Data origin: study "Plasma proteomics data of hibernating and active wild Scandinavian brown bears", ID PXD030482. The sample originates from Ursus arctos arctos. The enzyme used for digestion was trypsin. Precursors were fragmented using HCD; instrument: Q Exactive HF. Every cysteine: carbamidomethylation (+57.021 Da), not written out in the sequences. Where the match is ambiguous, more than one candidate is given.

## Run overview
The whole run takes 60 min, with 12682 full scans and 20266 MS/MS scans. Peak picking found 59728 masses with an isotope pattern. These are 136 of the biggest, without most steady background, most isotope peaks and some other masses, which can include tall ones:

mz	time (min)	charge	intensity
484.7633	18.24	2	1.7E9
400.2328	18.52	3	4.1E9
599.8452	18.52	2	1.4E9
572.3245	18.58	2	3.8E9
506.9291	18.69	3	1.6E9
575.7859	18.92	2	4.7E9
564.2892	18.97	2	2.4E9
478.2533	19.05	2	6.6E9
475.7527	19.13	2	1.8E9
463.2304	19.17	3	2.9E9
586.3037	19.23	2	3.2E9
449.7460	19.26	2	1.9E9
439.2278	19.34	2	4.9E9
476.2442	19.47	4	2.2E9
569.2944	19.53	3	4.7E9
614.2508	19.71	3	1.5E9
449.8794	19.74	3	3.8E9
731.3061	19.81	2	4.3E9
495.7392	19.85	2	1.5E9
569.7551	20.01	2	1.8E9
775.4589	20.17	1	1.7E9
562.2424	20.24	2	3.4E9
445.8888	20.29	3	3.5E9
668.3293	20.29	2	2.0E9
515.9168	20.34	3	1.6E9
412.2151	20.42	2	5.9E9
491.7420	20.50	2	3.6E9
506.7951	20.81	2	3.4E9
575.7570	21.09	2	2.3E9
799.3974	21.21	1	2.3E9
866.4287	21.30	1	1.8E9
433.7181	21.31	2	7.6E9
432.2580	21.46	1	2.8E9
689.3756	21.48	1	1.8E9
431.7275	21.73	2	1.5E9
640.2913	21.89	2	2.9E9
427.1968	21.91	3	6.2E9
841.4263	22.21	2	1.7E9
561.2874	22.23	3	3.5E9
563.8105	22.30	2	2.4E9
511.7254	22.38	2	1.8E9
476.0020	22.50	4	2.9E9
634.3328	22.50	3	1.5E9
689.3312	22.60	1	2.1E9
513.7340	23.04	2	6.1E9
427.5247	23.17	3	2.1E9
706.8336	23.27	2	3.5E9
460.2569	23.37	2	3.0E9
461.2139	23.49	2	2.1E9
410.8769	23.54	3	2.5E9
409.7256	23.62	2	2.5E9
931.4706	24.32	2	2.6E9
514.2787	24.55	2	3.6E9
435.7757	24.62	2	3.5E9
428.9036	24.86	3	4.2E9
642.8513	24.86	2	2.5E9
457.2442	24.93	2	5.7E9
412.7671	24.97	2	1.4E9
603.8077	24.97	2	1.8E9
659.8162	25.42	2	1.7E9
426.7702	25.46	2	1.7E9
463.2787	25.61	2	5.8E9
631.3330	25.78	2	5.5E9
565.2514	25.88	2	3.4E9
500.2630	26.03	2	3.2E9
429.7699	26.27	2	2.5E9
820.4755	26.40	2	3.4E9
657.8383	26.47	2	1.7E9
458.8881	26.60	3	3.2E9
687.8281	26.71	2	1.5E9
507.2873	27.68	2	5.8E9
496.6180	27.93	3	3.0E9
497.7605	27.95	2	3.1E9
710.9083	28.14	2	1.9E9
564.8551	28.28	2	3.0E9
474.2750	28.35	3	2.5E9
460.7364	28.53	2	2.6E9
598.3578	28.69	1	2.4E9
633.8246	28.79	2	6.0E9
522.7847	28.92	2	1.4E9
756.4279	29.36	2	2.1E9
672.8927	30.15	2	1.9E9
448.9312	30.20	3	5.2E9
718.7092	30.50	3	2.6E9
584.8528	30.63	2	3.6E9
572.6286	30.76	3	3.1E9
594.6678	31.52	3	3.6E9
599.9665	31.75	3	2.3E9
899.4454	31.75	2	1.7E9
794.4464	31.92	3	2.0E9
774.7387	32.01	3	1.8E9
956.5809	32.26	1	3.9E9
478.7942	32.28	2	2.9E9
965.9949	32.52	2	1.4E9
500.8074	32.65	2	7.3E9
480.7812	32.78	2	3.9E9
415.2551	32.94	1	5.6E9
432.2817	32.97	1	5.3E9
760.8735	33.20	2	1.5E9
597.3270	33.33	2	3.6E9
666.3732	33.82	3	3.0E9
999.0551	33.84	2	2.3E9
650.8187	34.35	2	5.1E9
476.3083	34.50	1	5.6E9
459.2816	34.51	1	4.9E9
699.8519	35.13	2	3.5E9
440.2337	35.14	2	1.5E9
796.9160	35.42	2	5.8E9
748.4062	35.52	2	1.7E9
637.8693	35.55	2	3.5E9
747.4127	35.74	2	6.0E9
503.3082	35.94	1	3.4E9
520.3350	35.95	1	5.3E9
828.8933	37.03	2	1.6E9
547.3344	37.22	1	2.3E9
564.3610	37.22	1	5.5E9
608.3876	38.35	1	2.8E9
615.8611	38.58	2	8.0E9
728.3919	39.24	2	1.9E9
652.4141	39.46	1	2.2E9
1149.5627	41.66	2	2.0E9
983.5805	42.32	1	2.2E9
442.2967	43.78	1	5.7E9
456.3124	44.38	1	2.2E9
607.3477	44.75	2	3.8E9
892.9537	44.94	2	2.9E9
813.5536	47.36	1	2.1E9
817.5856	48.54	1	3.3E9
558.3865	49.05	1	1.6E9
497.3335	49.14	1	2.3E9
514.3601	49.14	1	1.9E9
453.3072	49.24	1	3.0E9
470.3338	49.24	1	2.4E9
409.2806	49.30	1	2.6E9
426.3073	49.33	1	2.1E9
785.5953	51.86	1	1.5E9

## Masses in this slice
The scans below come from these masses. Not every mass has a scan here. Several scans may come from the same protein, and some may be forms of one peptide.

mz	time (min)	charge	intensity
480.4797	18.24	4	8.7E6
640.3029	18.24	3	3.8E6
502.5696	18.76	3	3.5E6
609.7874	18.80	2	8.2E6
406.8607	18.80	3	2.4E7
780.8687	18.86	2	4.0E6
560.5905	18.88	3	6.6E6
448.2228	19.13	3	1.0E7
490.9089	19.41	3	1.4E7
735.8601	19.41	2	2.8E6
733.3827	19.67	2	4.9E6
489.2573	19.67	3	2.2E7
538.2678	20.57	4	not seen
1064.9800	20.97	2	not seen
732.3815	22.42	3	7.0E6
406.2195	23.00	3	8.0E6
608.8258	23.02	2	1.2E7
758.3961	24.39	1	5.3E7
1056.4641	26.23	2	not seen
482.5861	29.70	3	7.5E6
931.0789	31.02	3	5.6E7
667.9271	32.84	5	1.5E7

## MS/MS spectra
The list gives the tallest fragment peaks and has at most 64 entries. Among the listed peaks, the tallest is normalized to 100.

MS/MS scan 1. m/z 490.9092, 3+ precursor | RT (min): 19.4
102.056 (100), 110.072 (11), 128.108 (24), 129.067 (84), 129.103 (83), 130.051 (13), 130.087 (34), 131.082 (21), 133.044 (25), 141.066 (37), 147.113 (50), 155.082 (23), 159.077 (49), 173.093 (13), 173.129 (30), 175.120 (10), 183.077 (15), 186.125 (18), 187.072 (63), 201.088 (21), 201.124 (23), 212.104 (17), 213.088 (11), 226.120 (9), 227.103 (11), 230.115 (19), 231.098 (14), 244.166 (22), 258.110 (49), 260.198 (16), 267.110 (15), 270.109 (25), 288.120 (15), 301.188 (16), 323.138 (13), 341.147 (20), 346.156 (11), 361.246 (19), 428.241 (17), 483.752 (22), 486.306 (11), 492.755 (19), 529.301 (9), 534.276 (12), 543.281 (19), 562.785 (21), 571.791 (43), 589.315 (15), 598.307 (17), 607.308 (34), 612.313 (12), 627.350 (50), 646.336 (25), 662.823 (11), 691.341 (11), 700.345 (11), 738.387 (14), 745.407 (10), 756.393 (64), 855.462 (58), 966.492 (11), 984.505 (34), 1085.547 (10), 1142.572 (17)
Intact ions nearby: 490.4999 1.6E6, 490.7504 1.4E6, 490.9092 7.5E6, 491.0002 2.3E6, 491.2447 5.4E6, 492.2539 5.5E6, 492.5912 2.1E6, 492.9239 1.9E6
Potential peptides:
- AGEAGTEVEHETLK (0.99)
Source protein: Fibrinogen alpha chain (A0A452RFM8, Ursus americanus)
Peak labels: 147.113 is y1; 260.198 is y2; 361.246 is y3; 627.350 is y5; 756.393 is y6; 855.462 is y7; 984.505 is y8; 492.755 is y8^2+; 1085.547 is y9; 543.281 is y9^2+; 1142.572 is y10; 571.791 is y10^2+; 607.308 is y11^2+; 700.345 is y13^2+; 129.067 is b2; 258.110 is b3; 129.103 is y1-H2O; 130.087 is y1-NH3; 738.387 is y6-H2O; 966.492 is y8-H2O; 483.752 is y8-H2O^2+; 534.276 is y9-H2O^2+; 562.785 is y10-H2O^2+; 598.307 is y11-H2O^2+; 662.823 is y12-H2O^2+; 691.341 is y13-H2O^2+; 230.115 is a3; 131.082 is internal GT-CO; 141.066 is internal GT-H2O; 159.077 is internal GT; 173.093 is internal EA-CO; 183.077 is internal EA-H2O; 187.072 is internal GE; 201.088 is internal EA; 213.088 is internal TE-H2O; 231.098 is internal TE; 267.110 is internal EH; 270.109 is internal GTE-H2O; 288.120 is internal GTE; 102.056 is immonium E; 110.072 is immonium H

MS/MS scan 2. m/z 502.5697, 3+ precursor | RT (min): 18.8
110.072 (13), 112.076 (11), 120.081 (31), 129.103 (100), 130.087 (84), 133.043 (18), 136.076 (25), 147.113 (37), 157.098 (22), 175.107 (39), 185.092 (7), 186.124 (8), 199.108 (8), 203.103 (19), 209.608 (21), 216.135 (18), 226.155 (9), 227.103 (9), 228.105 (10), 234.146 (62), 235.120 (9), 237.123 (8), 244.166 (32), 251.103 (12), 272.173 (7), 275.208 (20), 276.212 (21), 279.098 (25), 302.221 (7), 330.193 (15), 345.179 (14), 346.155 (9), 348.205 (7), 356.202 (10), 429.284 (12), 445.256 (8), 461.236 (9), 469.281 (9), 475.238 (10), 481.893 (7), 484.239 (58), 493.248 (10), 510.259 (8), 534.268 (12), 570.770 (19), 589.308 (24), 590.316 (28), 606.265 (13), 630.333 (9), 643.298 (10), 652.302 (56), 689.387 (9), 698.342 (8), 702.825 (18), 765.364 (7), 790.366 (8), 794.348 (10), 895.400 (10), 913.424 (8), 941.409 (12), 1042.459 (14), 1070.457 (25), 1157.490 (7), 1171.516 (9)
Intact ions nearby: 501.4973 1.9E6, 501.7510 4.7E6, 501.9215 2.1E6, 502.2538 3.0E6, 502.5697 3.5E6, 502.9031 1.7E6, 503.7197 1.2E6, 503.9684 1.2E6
Potential peptides:
- TTYNRGDSTFESK (0.99)
Source protein: Fibrinogen alpha chain (A0A452RFM8, Ursus americanus)
Peak labels: 147.113 is y1; 234.146 is y2; 510.259 is y4; 698.342 is y6; 570.770 is y10^2+; 652.302 is y11^2+; 702.825 is y12^2+; 203.103 is b2; 895.400 is b8; 129.103 is y1-H2O; 130.087 is y1-NH3; 216.135 is y2-H2O; 345.179 is y3-H2O; 643.298 is y11-H2O^2+; 185.092 is b2-H2O; 175.107 is a2; 120.081 is immonium F; 136.076 is immonium Y

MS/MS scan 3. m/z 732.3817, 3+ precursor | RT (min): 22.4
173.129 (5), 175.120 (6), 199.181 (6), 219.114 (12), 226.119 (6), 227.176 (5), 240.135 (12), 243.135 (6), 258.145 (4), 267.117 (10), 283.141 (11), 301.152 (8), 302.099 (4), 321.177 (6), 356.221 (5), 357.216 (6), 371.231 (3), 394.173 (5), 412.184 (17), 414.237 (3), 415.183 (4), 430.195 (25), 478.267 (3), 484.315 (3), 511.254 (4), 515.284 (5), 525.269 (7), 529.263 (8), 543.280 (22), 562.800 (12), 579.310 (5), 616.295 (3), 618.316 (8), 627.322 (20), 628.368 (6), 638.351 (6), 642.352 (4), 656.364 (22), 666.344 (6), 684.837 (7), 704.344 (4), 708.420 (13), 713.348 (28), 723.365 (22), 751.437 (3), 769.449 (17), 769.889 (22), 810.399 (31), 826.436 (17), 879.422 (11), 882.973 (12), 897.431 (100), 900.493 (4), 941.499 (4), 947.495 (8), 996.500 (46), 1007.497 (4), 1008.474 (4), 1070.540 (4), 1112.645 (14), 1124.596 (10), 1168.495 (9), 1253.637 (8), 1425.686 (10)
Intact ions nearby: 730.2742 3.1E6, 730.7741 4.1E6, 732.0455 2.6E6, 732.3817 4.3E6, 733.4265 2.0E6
Potential peptides:
- GDKELLIGN(+0.98)EKVSSGSTTTTR via the M+1 peak (0.90)
Source protein: Fibrinogen alpha chain (A0A452RFM8, Ursus americanus)
Peak labels: 175.120 is y1; 478.267 is y4; 579.310 is y5; 666.344 is y6; 723.365 is y7; 810.399 is y8; 897.431 is y9; 996.500 is y10; 1124.596 is y11; 562.800 is y11^2+; 1253.637 is y12; 627.322 is y12^2+; 684.837 is y13^2+; 1425.686 is y14; 713.348 is y14^2+; 769.889 is y15^2+; 826.436 is y16^2+; 882.973 is y17^2+; 947.495 is y18^2+; 301.152 is b3; 430.195 is b4; 543.280 is b5; 656.364 is b6; 769.449 is b7; 941.499 is b9; 1070.540 is b10; 879.422 is y9-H2O; 618.316 is y12-H2O^2+; 704.344 is y14-H2O^2+; 283.141 is b3-H2O; 412.184 is b4-H2O; 525.269 is b5-H2O; 638.351 is b6-H2O; 751.437 is b7-H2O; 515.284 is a5; 628.368 is a6; 199.181 is internal LL-CO; 227.176 is internal LL; 240.135 is internal KE-H2O; 243.135 is internal EL; 258.145 is internal KE; 302.099 is internal GN(+0.98)E; 356.221 is internal ELL; 357.216 is internal EKV; 371.231 is internal KEL; 415.183 is internal IGN(+0.98)E; 484.315 is internal KELL

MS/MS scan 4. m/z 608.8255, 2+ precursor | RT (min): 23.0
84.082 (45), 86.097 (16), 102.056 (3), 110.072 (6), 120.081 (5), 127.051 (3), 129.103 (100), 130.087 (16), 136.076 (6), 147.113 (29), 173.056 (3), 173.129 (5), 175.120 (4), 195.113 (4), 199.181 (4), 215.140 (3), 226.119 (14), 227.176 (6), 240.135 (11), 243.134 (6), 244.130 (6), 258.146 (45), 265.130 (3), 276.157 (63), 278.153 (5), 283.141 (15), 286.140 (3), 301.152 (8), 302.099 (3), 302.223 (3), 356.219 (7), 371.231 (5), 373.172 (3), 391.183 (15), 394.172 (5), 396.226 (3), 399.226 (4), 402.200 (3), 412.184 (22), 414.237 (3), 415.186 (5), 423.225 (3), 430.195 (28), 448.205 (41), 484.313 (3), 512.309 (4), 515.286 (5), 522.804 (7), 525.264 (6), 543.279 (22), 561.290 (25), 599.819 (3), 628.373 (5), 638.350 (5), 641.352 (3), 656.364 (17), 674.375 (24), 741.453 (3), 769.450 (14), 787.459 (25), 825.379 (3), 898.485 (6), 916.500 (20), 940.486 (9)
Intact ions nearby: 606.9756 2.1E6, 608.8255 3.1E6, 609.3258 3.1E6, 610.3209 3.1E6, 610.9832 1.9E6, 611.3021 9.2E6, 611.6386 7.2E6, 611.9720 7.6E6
Potential peptides:
- GDKELLIGN(+0.98)EK (0.99)
Source protein: Fibrinogen alpha chain (A0A452RFM8, Ursus americanus)
Peak labels: 147.113 is y1; 276.157 is y2; 391.183 is y3; 448.205 is y4; 561.290 is y5; 674.375 is y6; 787.459 is y7; 916.500 is y8; 522.804 is y9^2+; 173.056 is b2; 301.152 is b3; 430.195 is b4; 543.279 is b5; 656.364 is b6; 769.450 is b7; 129.103 is y1-H2O; 130.087 is y1-NH3; 258.146 is y2-H2O; 373.172 is y3-H2O; 898.485 is y8-H2O; 283.141 is b3-H2O; 412.184 is b4-H2O; 525.264 is b5-H2O; 638.350 is b6-H2O; 402.200 is a4; 515.286 is a5; 628.373 is a6; 741.453 is a7; 599.819 is parent-H2O^2+; 199.181 is internal LL-CO; 215.140 is internal EL-CO; 227.176 is internal LL; 243.134 is internal EL; 244.130 is internal DK; 286.140 is internal IGN(+0.98); 302.099 is internal GN(+0.98)E; 356.219 is internal ELL; 371.231 is internal KEL; 399.226 is internal LIGN(+0.98); 415.186 is internal IGN(+0.98)E; 484.313 is internal KELL; 84.082 is immonium K-NH3; 86.097 is immonium L/I; 102.056 is immonium E

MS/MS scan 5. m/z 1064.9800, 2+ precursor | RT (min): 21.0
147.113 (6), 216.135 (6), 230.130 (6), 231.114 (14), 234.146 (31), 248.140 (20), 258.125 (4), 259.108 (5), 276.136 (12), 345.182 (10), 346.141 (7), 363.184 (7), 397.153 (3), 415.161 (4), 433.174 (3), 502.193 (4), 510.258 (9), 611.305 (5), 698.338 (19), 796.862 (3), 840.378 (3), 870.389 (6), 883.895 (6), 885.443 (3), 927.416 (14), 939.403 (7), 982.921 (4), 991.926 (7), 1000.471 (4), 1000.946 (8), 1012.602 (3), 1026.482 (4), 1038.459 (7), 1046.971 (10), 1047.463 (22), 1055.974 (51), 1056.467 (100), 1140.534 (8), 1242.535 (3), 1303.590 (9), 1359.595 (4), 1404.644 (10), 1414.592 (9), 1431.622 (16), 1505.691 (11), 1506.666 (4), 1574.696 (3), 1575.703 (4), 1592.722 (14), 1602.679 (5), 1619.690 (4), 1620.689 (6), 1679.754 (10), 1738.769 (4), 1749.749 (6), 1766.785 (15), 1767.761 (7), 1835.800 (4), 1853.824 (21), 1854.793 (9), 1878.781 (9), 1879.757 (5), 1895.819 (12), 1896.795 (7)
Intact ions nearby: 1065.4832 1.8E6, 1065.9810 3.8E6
Against scan 2, the neutral mass is about 623.26 Da heavier. The peaks in common include scan 2's y1, y2, y4 and y6.
Potential peptides:
- QFSSSSTTYNRGDSTFESK (0.99)
Source protein: Fibrinogen alpha chain (A0A452RFM8, Ursus americanus)
Peak labels: 147.113 is y1; 234.146 is y2; 363.184 is y3; 510.258 is y4; 611.305 is y5; 698.338 is y6; 870.389 is y8; 1026.482 is y9; 1140.534 is y10; 1303.590 is y11; 1404.644 is y12; 1505.691 is y13; 1592.722 is y14; 796.862 is y14^2+; 1679.754 is y15; 840.378 is y15^2+; 1853.824 is y17; 927.416 is y17^2+; 1000.946 is y18^2+; 276.136 is b2; 1431.622 is b13; 1619.690 is b15; 1766.785 is b16; 883.895 is b16^2+; 1895.819 is b17; 991.926 is b18^2+; 216.135 is y2-H2O; 345.182 is y3-H2O; 1575.703 is y14-NH3; 1835.800 is y17-H2O; 258.125 is b2-H2O; 259.108 is b2-NH3; 346.141 is b3-NH3; 433.174 is b4-NH3; 1242.535 is b11-NH3; 1414.592 is b13-NH3; 1602.679 is b15-NH3; 1749.749 is b16-NH3; 1878.781 is b17-NH3; 939.403 is b17-H2O^2+; 982.921 is b18-H2O^2+; 248.140 is a2; 1738.769 is a16; 1055.974 is parent-H2O^2+; 1056.467 is parent-NH3^2+; 1620.689 is b15 isotope

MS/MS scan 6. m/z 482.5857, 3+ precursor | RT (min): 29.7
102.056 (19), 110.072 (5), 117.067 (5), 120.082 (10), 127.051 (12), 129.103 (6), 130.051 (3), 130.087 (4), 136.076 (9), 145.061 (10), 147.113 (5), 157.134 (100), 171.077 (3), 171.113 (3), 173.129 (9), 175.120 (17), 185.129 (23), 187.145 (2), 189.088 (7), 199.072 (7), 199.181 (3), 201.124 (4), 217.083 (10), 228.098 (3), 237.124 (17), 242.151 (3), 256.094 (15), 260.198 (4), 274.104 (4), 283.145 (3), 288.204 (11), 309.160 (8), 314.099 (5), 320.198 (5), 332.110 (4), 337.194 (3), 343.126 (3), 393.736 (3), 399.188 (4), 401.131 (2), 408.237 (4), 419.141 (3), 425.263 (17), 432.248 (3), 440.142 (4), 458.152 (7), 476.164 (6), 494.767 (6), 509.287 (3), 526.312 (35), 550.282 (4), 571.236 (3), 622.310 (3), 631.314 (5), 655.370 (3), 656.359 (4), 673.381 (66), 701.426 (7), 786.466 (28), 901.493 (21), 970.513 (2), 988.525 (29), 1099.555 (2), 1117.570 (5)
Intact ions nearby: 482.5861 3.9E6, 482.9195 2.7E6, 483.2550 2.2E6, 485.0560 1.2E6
Potential peptides:
- ALGSESDIFTHLR (0.99)
Source protein: Fibrinogen alpha chain (A0A452RFM8, Ursus americanus)
Peak labels: 175.120 is y1; 288.204 is y2; 425.263 is y3; 526.312 is y4; 673.381 is y5; 337.194 is y5^2+; 786.466 is y6; 393.736 is y6^2+; 901.493 is y7; 988.525 is y8; 494.767 is y8^2+; 1117.570 is y9; 631.314 is y11^2+; 185.129 is b2; 242.151 is b3; 408.237 is y3-NH3; 509.287 is y4-NH3; 655.370 is y5-H2O; 656.359 is y5-NH3; 970.513 is y8-H2O; 1099.555 is y9-H2O; 550.282 is y9-H2O^2+; 622.310 is y11-H2O^2+; 157.134 is a2; 117.067 is internal GS-CO; 127.051 is internal GS-H2O; 145.061 is internal GS; 171.113 is internal LG; 189.088 is internal SE-CO; 199.072 is internal SE-H2O; 217.083 is internal SE; 256.094 is internal GSE-H2O; 274.104 is internal GSE; 314.099 is internal ESD-H2O; 332.110 is internal ESD; 419.141 is internal SESD; 102.056 is immonium E; 110.072 is immonium H; 120.082 is immonium F

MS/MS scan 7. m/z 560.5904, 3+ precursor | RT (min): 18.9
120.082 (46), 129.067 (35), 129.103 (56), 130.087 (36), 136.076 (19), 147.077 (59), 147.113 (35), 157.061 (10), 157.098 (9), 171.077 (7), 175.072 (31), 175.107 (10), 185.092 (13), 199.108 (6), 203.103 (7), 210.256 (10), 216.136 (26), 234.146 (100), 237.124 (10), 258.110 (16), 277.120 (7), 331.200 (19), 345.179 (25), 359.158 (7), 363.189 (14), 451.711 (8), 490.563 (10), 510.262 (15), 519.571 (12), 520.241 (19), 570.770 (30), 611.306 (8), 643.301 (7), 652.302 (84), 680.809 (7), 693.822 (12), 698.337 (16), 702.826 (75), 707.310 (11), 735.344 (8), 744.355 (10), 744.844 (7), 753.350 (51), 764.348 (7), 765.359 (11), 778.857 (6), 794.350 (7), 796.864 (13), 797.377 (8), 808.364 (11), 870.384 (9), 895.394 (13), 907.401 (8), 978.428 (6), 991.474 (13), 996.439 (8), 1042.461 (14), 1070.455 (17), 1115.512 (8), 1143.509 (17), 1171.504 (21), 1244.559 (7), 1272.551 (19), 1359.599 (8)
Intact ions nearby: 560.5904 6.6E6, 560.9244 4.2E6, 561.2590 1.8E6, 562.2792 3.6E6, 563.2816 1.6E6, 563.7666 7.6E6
Against scan 2, this peptide measures about 174.06 Da heavier. The peaks in common include scan 2's y1, y2, y4, y6, y10^2+, y11^2+ and y12^2+.
Potential peptides:
- SSTTYNRGDSTFESK (0.99)
Source protein: Fibrinogen alpha chain (A0A452RFM8, Ursus americanus)
Peak labels: 147.113 is y1; 234.146 is y2; 363.189 is y3; 510.262 is y4; 611.306 is y5; 698.337 is y6; 870.384 is y8; 570.770 is y10^2+; 652.302 is y11^2+; 702.826 is y12^2+; 753.350 is y13^2+; 796.864 is y14^2+; 175.072 is b2; 129.103 is y1-H2O; 130.087 is y1-NH3; 216.136 is y2-H2O; 345.179 is y3-H2O; 643.301 is y11-H2O^2+; 693.822 is y12-H2O^2+; 157.061 is b2-H2O; 258.110 is b3-H2O; 359.158 is b4-H2O; 147.077 is a2; 175.107 is internal TT-CO; 185.092 is internal TT-H2O; 203.103 is internal TT; 277.120 is internal FE; 120.082 is immonium F; 136.076 is immonium Y

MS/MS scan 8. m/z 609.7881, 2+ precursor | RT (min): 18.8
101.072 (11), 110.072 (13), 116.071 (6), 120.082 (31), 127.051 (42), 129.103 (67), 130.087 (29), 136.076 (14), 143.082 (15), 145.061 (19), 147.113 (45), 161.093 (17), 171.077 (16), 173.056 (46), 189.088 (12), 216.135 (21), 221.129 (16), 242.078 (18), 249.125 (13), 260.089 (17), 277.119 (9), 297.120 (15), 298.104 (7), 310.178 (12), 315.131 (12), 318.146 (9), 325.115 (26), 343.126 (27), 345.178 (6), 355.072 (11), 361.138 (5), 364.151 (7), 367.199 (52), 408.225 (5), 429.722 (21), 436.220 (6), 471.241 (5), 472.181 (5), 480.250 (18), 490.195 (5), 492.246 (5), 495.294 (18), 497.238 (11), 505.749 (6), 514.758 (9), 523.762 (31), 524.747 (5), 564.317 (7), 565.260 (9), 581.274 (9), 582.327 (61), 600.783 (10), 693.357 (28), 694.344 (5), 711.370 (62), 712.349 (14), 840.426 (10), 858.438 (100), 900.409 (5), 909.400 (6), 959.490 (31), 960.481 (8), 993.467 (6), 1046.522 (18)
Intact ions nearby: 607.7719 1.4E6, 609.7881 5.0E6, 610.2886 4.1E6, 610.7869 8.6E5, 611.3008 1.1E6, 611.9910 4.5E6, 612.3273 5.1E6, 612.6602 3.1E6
Potential peptides:
- GDSTFESKGYK (0.99)
Source protein: Fibrinogen alpha chain (A0A452RFM8, Ursus americanus)
Peak labels: 147.113 is y1; 310.178 is y2; 367.199 is y3; 495.294 is y4; 582.327 is y5; 711.370 is y6; 858.438 is y7; 429.722 is y7^2+; 959.490 is y8; 480.250 is y8^2+; 1046.522 is y9; 523.762 is y9^2+; 581.274 is y10^2+; 173.056 is b2; 260.089 is b3; 361.138 is b4; 909.400 is b9; 129.103 is y1-H2O; 130.087 is y1-NH3; 564.317 is y5-H2O; 693.357 is y6-H2O; 694.344 is y6-NH3; 840.426 is y7-H2O; 471.241 is y8-H2O^2+; 514.758 is y9-H2O^2+; 242.078 is b3-H2O; 343.126 is b4-H2O; 490.195 is b5-H2O; 145.061 is a2; 600.783 is parent-H2O^2+; 161.093 is internal ST-CO; 171.077 is internal ST-H2O; 189.088 is internal ST; 216.135 is internal SK; 221.129 is internal TF-CO; 249.125 is internal TF; 277.119 is internal FE; 345.178 is internal ESK; 364.151 is internal FES; 436.220 is internal SKGY; 492.246 is internal FESK; 120.082 is immonium F; 136.076 is immonium Y

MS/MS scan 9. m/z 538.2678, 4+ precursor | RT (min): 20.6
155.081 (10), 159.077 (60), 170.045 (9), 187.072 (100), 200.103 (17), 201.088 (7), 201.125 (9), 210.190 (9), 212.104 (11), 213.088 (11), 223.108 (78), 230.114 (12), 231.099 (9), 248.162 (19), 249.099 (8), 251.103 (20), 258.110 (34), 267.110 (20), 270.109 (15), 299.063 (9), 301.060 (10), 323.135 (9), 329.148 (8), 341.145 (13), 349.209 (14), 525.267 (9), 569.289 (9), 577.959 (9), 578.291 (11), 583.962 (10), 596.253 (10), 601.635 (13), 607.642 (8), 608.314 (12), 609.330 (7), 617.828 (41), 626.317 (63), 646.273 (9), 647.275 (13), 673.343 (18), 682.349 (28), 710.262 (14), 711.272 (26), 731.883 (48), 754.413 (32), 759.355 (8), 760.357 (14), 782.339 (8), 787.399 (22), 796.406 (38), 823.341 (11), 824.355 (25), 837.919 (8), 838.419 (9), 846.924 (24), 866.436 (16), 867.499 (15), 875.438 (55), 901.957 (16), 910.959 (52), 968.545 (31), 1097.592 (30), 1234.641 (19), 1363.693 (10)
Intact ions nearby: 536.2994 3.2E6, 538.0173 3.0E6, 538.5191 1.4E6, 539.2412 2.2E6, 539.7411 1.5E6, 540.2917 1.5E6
Potential peptides:
- AAGEAGTEVEHETLKGGYTTK via the M+1 peak (0.99)
Source protein: Fibrinogen alpha chain (A0A452RFM8, Ursus americanus)
Peak labels: 248.162 is y2; 349.209 is y3; 626.317 is y6; 754.413 is y7; 867.499 is y8; 968.545 is y9; 1097.592 is y10; 1234.641 is y11; 617.828 is y11^2+; 1363.693 is y12; 682.349 is y12^2+; 731.883 is y13^2+; 796.406 is y14^2+; 846.924 is y15^2+; 875.438 is y16^2+; 583.962 is y16^3+; 910.959 is y17^2+; 607.642 is y17^3+; 200.103 is b3; 329.148 is b4; 673.343 is y12-H2O^2+; 787.399 is y14-H2O^2+; 837.919 is y15-H2O^2+; 838.419 is y15-NH3^2+; 866.436 is y16-H2O^2+; 901.957 is y17-H2O^2+; 159.077 is internal GT; 187.072 is internal GE; 201.088 is internal EA; 212.104 is internal AGT-H2O; 213.088 is internal TE-H2O; 230.114 is internal AGT; 231.099 is internal TE; 249.099 is internal EH-H2O; 258.110 is internal AGE; 267.110 is internal EH

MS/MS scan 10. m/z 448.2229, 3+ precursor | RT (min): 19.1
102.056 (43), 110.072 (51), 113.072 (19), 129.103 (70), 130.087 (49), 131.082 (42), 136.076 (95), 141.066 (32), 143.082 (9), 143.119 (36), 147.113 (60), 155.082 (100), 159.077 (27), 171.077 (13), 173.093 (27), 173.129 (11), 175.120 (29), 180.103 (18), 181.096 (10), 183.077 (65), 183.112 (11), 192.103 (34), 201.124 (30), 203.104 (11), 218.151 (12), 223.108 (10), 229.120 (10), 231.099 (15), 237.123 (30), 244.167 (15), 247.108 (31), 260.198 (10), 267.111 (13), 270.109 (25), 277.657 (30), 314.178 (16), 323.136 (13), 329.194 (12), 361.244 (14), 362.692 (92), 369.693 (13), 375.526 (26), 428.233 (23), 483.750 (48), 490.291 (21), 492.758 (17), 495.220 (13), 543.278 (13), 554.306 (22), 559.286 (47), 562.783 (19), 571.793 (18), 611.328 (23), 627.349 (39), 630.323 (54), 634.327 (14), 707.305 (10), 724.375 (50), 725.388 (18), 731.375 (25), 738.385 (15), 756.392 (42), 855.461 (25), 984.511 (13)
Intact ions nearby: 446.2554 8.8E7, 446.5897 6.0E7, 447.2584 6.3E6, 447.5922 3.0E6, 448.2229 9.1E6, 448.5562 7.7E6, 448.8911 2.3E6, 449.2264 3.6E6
Compared with scan 1, the neutral mass is about 128.06 Da lighter. Recurring here: that scan's y3, y5, y6, y7, y8, y8^2+, y9^2+ and y10^2+.
Potential peptides:
- EAGTEVEHETLK (0.99)
Source protein: Fibrinogen alpha chain (A0A452RFM8, Ursus americanus)
Peak labels: 147.113 is y1; 260.198 is y2; 361.244 is y3; 490.291 is y4; 627.349 is y5; 314.178 is y5^2+; 756.392 is y6; 855.461 is y7; 428.233 is y7^2+; 984.511 is y8; 492.758 is y8^2+; 543.278 is y9^2+; 571.793 is y10^2+; 129.103 is y1-H2O; 130.087 is y1-NH3; 738.385 is y6-H2O; 369.693 is y6-H2O^2+; 483.750 is y8-H2O^2+; 562.783 is y10-H2O^2+; 183.077 is b2-H2O; 102.056 is a1; 173.093 is a2; 495.220 is internal EVEH; 110.072 is immonium H

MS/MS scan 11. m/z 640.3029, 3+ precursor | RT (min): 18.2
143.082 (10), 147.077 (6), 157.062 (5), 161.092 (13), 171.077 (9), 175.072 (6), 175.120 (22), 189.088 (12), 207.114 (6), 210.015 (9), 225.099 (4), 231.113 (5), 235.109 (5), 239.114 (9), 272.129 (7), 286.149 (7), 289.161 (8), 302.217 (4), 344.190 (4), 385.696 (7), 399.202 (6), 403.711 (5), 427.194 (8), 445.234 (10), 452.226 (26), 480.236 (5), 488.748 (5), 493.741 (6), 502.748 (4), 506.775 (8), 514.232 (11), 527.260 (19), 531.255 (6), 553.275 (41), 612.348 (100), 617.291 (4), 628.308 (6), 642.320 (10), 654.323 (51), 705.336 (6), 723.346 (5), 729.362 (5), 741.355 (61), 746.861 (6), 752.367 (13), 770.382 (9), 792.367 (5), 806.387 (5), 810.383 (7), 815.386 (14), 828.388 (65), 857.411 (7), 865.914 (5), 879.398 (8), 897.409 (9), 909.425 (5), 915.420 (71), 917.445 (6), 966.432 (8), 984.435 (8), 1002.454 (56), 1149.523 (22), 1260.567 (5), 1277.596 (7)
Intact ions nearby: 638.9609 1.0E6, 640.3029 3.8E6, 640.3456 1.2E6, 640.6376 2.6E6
Potential peptides:
- TSTHSKQFSSSSTTYNR (0.99)
Source protein: Fibrinogen alpha chain (A0A452RFM8, Ursus americanus)
Peak labels: 175.120 is y1; 289.161 is y2; 452.226 is y3; 553.275 is y4; 654.323 is y5; 741.355 is y6; 828.388 is y7; 915.420 is y8; 1002.454 is y9; 1149.523 is y10; 1277.596 is y11; 746.861 is y13^2+; 815.386 is y14^2+; 865.914 is y15^2+; 909.425 is y16^2+; 189.088 is b2; 427.194 is b4; 514.232 is b5; 642.320 is b6; 770.382 is b7; 385.696 is b7^2+; 917.445 is b8; 502.748 is b9^2+; 723.346 is y6-H2O; 810.383 is y7-H2O; 897.409 is y8-H2O; 984.435 is y9-H2O; 1260.567 is y11-NH3; 806.387 is y14-H2O^2+; 171.077 is b2-H2O; 272.129 is b3-H2O; 752.367 is b7-H2O; 493.741 is b9-H2O^2+; 161.092 is a2; 399.202 is a4; 147.077 is internal SS-CO; 157.062 is internal SS-H2O; 175.072 is internal SS; 207.114 is internal FS-CO; 225.099 is internal HS; 235.109 is internal FS; 239.114 is internal TH

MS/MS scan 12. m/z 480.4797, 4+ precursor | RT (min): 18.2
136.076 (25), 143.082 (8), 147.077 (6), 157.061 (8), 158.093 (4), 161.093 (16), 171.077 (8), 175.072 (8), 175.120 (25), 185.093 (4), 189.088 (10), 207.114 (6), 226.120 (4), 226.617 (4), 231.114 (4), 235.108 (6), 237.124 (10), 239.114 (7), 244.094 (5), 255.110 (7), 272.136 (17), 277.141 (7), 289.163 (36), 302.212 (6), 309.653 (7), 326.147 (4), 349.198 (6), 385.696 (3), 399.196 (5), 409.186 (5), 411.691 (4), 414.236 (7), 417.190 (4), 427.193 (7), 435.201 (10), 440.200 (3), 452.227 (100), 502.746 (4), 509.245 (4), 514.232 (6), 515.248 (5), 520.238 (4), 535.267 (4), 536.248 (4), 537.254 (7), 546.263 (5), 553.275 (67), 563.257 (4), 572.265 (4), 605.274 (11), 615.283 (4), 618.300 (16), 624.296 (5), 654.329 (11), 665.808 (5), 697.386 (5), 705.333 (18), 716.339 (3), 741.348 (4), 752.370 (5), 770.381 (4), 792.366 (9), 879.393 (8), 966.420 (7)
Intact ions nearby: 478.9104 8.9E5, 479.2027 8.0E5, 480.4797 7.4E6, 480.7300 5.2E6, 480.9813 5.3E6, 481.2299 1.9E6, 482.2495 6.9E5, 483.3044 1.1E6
The same neutral mass as scan 11, in a different charge state and at about the same time. Recurring here: scan 11's b7^2+, b9^2+, y1, y2, y3, y4, y5 and y6.
Potential peptides:
- TSTHSKQFSSSSTTYNR (0.99)
Source protein: Fibrinogen alpha chain (A0A452RFM8, Ursus americanus)
Peak labels: 175.120 is y1; 289.163 is y2; 452.227 is y3; 226.617 is y3^2+; 553.275 is y4; 277.141 is y4^2+; 654.329 is y5; 741.348 is y6; 189.088 is b2; 427.193 is b4; 514.232 is b5; 770.381 is b7; 385.696 is b7^2+; 502.746 is b9^2+; 546.263 is b10^2+; 158.093 is y1-NH3; 272.136 is y2-NH3; 435.201 is y3-NH3; 535.267 is y4-H2O; 536.248 is y4-NH3; 171.077 is b2-H2O; 409.186 is b4-H2O; 752.370 is b7-H2O; 537.254 is b10-H2O^2+; 624.296 is b12-H2O^2+; 161.093 is a2; 147.077 is internal SS-CO; 157.061 is internal SS-H2O; 175.072 is internal SS; 207.114 is internal FS-CO; 235.108 is internal FS; 239.114 is internal TH; 326.147 is internal STH; 136.076 is immonium Y

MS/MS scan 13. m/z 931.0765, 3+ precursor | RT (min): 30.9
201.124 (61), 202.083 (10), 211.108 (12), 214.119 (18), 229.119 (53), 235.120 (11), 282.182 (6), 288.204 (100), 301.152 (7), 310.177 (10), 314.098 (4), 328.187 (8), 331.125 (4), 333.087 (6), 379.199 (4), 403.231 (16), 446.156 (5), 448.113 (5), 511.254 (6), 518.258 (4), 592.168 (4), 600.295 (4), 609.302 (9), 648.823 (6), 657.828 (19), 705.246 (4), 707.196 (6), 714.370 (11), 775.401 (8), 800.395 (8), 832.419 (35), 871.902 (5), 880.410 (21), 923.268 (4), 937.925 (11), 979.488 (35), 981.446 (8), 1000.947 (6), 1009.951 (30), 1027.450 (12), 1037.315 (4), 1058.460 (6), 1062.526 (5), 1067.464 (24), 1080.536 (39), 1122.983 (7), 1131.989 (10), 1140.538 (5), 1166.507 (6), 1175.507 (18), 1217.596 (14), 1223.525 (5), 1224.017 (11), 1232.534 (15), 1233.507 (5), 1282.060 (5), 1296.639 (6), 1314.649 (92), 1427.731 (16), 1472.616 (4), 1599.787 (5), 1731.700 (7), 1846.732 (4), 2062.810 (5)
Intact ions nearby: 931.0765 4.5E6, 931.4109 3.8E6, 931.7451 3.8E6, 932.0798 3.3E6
Potential peptides:
- EVVNSEDGSDCGDLPHTFGGSLDDIR (0.99)
Source protein: Fibrinogen alpha chain (A0A452RFM8, Ursus americanus)
Peak labels: 288.204 is y2; 403.231 is y3; 518.258 is y4; 775.401 is y7; 832.419 is y8; 979.488 is y9; 1080.536 is y10; 1217.596 is y11; 609.302 is y11^2+; 1314.649 is y12; 657.828 is y12^2+; 1427.731 is y13; 714.370 is y13^2+; 1599.787 is y15; 800.395 is y15^2+; 880.410 is y16^2+; 937.925 is y17^2+; 981.446 is y18^2+; 1009.951 is y19^2+; 1067.464 is y20^2+; 1131.989 is y21^2+; 1175.507 is y22^2+; 1232.534 is y23^2+; 1282.060 is y24^2+; 229.119 is b2; 328.187 is b3; 379.199 is y7-H2O^2+; 1062.526 is y10-H2O; 600.295 is y11-H2O^2+; 1296.639 is y12-H2O; 648.823 is y12-H2O^2+; 871.902 is y16-NH3^2+; 1000.947 is y19-H2O^2+; 1058.460 is y20-H2O^2+; 1122.983 is y21-H2O^2+; 1166.507 is y22-H2O^2+; 1223.525 is y23-H2O^2+; 1224.017 is y23-NH3^2+; 211.108 is b2-H2O; 310.177 is b3-H2O; 511.254 is b5-H2O; 201.124 is a2; 202.083 is internal NS; 214.119 is internal VN; 235.120 is internal PH; 301.152 is internal VNS; 331.125 is internal NSE; 333.087 is internal DCG; 446.156 is internal NSED; 448.113 is internal DCGD

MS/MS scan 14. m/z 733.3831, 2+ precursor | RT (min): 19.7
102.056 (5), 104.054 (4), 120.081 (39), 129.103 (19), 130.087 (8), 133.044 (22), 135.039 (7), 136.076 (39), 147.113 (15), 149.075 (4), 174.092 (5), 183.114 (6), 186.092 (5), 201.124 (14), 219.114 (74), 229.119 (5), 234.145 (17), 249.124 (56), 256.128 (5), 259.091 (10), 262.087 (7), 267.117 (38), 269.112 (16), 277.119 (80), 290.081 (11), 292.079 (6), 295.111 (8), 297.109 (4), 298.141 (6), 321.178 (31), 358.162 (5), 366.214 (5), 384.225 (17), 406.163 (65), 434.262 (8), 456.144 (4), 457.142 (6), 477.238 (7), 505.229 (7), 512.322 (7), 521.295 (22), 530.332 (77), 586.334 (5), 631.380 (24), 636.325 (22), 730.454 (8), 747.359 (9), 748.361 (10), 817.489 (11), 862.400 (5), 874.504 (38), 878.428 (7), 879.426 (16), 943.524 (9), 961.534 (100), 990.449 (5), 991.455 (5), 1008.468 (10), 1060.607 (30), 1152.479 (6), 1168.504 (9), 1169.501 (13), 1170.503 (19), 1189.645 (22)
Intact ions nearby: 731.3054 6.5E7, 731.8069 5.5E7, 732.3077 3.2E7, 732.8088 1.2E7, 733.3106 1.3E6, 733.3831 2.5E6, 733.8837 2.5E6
Potential peptides:
- FEEVSGSVTPGTKK (0.99)
Source protein: Fibrinogen alpha chain (A0A452RFM8, Ursus americanus)
Peak labels: 147.113 is y1; 530.332 is y5; 631.380 is y6; 730.454 is y7; 817.489 is y8; 874.504 is y9; 961.534 is y10; 1060.607 is y11; 1189.645 is y12; 277.119 is b2; 406.163 is b3; 505.229 is b4; 129.103 is y1-H2O; 130.087 is y1-NH3; 512.322 is y5-H2O; 943.524 is y10-H2O; 249.124 is a2; 477.238 is a4; 183.114 is internal VT-H2O; 201.124 is internal VT; 229.119 is internal EV; 256.128 is internal TPG; 259.091 is internal EE; 358.162 is internal EEV; 384.225 is internal PGTK; 102.056 is immonium E; 120.081 is immonium F

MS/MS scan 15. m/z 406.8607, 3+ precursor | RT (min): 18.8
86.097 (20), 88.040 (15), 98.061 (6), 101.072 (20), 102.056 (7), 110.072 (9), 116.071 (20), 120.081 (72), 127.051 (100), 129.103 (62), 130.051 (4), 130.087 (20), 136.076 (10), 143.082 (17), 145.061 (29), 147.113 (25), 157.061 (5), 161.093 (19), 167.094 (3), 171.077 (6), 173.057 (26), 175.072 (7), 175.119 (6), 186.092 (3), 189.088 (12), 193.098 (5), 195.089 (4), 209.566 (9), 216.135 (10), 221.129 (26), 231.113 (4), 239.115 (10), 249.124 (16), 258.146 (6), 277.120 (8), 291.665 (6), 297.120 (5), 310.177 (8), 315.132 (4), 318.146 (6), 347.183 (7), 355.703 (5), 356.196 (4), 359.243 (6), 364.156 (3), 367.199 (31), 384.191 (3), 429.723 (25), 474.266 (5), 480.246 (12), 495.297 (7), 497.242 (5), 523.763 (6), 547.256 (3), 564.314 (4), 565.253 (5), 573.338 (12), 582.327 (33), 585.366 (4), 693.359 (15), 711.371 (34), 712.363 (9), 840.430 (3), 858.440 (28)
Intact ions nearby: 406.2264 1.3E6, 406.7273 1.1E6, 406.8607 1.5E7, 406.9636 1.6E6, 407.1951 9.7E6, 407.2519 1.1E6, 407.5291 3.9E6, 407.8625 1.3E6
Same neutral mass as scan 8, in a different charge state and at about the same time. Recurring here: that scan's y3, y4, y5, y6, y7, y7^2+, y8^2+ and y9^2+.
Potential peptides:
- GDSTFESKGYK (0.99)
Source protein: Fibrinogen alpha chain (A0A452RFM8, Ursus americanus)
Peak labels: 147.113 is y1; 310.177 is y2; 367.199 is y3; 495.297 is y4; 582.327 is y5; 291.665 is y5^2+; 711.371 is y6; 858.440 is y7; 429.723 is y7^2+; 480.246 is y8^2+; 523.763 is y9^2+; 173.057 is b2; 129.103 is y1-H2O; 130.087 is y1-NH3; 564.314 is y5-H2O; 693.359 is y6-H2O; 347.183 is y6-H2O^2+; 840.430 is y7-H2O; 145.061 is a2; 161.093 is internal ST-CO; 171.077 is internal ST-H2O; 189.088 is internal ST; 216.135 is internal SK; 221.129 is internal TF-CO; 231.113 is internal TF-H2O; 249.124 is internal TF; 277.120 is internal FE; 88.040 is immonium D; 102.056 is immonium E; 120.081 is immonium F; 136.076 is immonium Y

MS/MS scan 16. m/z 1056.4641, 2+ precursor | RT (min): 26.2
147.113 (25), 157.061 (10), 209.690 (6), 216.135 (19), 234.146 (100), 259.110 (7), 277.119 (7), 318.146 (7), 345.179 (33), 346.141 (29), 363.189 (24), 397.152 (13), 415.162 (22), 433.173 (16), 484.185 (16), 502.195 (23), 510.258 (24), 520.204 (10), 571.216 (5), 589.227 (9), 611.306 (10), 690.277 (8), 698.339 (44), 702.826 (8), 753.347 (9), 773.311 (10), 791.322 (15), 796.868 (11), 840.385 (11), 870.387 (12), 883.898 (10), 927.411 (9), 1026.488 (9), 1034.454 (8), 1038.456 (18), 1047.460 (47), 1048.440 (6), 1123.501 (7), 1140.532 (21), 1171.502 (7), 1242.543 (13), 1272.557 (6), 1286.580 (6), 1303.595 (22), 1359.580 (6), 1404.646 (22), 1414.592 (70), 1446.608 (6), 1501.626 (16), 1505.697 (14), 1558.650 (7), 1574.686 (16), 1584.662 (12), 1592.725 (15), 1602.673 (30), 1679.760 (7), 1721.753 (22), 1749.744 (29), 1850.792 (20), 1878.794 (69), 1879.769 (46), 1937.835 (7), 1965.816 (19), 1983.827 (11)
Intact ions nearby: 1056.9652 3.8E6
Against scan 5, this peptide measures about 17.03 Da lighter. Recurring here: scan 5's y11, y12, y13, y14, y14^2+, y15, y15^2+ and y17^2+. Moved by the same mass: scan 5's b2 to 259.110, b13 to 1414.592, b15 to 1602.673, b16 to 1749.744, b17 to 1878.794.
Potential peptides:
- (-17.03)-QFSSSSTTYNRGDSTFESK (0.99)
Source protein: Fibrinogen alpha chain (A0A452RFM8, Ursus americanus)
Peak labels: 147.113 is y1; 234.146 is y2; 363.189 is y3; 510.258 is y4; 611.306 is y5; 698.339 is y6; 870.387 is y8; 1026.488 is y9; 1140.532 is y10; 1303.595 is y11; 1404.646 is y12; 702.826 is y12^2+; 1505.697 is y13; 753.347 is y13^2+; 1592.725 is y14; 796.868 is y14^2+; 1679.760 is y15; 840.385 is y15^2+; 883.898 is y16^2+; 927.411 is y17^2+; 259.110 is b2; 346.141 is b3; 433.173 is b4; 520.204 is b5; 1242.543 is b11; 1414.592 is b13; 1501.626 is b14; 1602.673 is b15; 1749.744 is b16; 1878.794 is b17; 1965.816 is b18; 216.135 is y2-H2O; 345.179 is y3-H2O; 1123.501 is y10-NH3; 1286.580 is y11-NH3; 415.162 is b4-H2O; 502.195 is b5-H2O; 589.227 is b6-H2O; 690.277 is b7-H2O; 791.322 is b8-H2O; 1584.662 is b15-H2O; 318.146 is a3; 1574.686 is a15; 1721.753 is a16; 1850.792 is a17; 1937.835 is a18; 1047.460 is parent-H2O^2+; 277.119 is internal FE

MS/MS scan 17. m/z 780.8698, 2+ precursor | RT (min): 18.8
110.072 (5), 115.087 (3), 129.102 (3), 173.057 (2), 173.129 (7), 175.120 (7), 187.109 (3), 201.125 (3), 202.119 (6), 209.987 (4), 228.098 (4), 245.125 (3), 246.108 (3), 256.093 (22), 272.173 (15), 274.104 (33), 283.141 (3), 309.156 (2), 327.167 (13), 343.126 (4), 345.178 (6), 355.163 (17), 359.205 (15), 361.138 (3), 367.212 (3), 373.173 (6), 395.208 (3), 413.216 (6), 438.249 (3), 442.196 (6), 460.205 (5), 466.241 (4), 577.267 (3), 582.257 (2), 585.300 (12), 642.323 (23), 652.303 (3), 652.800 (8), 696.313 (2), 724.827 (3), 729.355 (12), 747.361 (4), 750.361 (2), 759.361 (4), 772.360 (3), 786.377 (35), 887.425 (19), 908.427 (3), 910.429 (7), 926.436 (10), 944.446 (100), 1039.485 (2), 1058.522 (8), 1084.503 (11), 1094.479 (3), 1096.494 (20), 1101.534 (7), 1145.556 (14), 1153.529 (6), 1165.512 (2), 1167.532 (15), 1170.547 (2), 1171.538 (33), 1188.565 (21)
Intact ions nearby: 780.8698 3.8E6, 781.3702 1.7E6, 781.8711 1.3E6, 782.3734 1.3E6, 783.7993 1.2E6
Potential peptides:
- GDTVSR(+0.98)GTGSGPESPR (0.90)
Source protein: Fibrinogen alpha chain (A0A452RFM8, Ursus americanus)
Peak labels: 175.120 is y1; 272.173 is y2; 359.205 is y3; 585.300 is y5; 642.323 is y6; 729.355 is y7; 786.377 is y8; 887.425 is y9; 944.446 is y10; 1101.534 is y11; 1188.565 is y12; 173.057 is b2; 274.104 is b3; 373.173 is b4; 460.205 is b5; 926.436 is y10-H2O; 1084.503 is y11-NH3; 1170.547 is y12-H2O; 1171.538 is y12-NH3; 256.093 is b3-H2O; 355.163 is b4-H2O; 442.196 is b5-H2O; 246.108 is a3; 345.178 is a4; 772.360 is parent-NH3^2+; 173.129 is internal TV-CO; 187.109 is internal VS; 201.125 is internal TV; 245.125 is internal SR(+0.98)

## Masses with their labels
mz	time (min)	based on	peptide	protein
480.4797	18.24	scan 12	TSTHSKQFSSSSTTYNR	Fibrinogen alpha chain (A0A452RFM8)
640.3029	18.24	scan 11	TSTHSKQFSSSSTTYNR	Fibrinogen alpha chain (A0A452RFM8)
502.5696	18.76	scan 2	TTYNRGDSTFESK	Fibrinogen alpha chain (A0A452RFM8)
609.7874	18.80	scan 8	GDSTFESKGYK	Fibrinogen alpha chain (A0A452RFM8)
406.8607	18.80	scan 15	GDSTFESKGYK	Fibrinogen alpha chain (A0A452RFM8)
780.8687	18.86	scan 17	GDTVSR(+0.98)GTGSGPESPR	Fibrinogen alpha chain (A0A452RFM8)
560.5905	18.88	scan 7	SSTTYNRGDSTFESK	Fibrinogen alpha chain (A0A452RFM8)
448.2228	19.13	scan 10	EAGTEVEHETLK	Fibrinogen alpha chain (A0A452RFM8)
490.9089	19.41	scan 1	AGEAGTEVEHETLK	Fibrinogen alpha chain (A0A452RFM8)
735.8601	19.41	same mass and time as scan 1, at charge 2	AGEAGTEVEHETLK	Fibrinogen alpha chain (A0A452RFM8)
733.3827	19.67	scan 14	FEEVSGSVTPGTKK	Fibrinogen alpha chain (A0A452RFM8)
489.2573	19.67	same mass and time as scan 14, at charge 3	FEEVSGSVTPGTKK	Fibrinogen alpha chain (A0A452RFM8)
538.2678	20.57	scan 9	AAGEAGTEVEHETLKGGYTTK via the M+1 peak	Fibrinogen alpha chain (A0A452RFM8)
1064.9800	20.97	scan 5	QFSSSSTTYNRGDSTFESK	Fibrinogen alpha chain (A0A452RFM8)
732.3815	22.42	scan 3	GDKELLIGN(+0.98)EKVSSGSTTTTR via the M+1 peak	Fibrinogen alpha chain (A0A452RFM8)
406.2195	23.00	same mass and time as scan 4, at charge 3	GDKELLIGN(+0.98)EK	Fibrinogen alpha chain (A0A452RFM8)
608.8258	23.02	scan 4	GDKELLIGN(+0.98)EK	Fibrinogen alpha chain (A0A452RFM8)
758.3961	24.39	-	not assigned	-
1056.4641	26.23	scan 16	(-17.03)-QFSSSSTTYNRGDSTFESK	Fibrinogen alpha chain (A0A452RFM8)
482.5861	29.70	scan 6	ALGSESDIFTHLR	Fibrinogen alpha chain (A0A452RFM8)
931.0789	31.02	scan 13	EVVNSEDGSDCGDLPHTFGGSLDDIR	Fibrinogen alpha chain (A0A452RFM8)
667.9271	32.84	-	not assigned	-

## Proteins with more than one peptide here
- Scans 1, 2, 3, 4, 5, 6, 7, 8, 9, 10, 11, 12, 13, 14, 15, 16 and 17: 14 peptides of Fibrinogen alpha chain (A0A452RFM8, Ursus americanus). These scans cover residues 272-287, 613-626, 638-658, 681-706, 742-754 and 764-812 of its 1064 residues.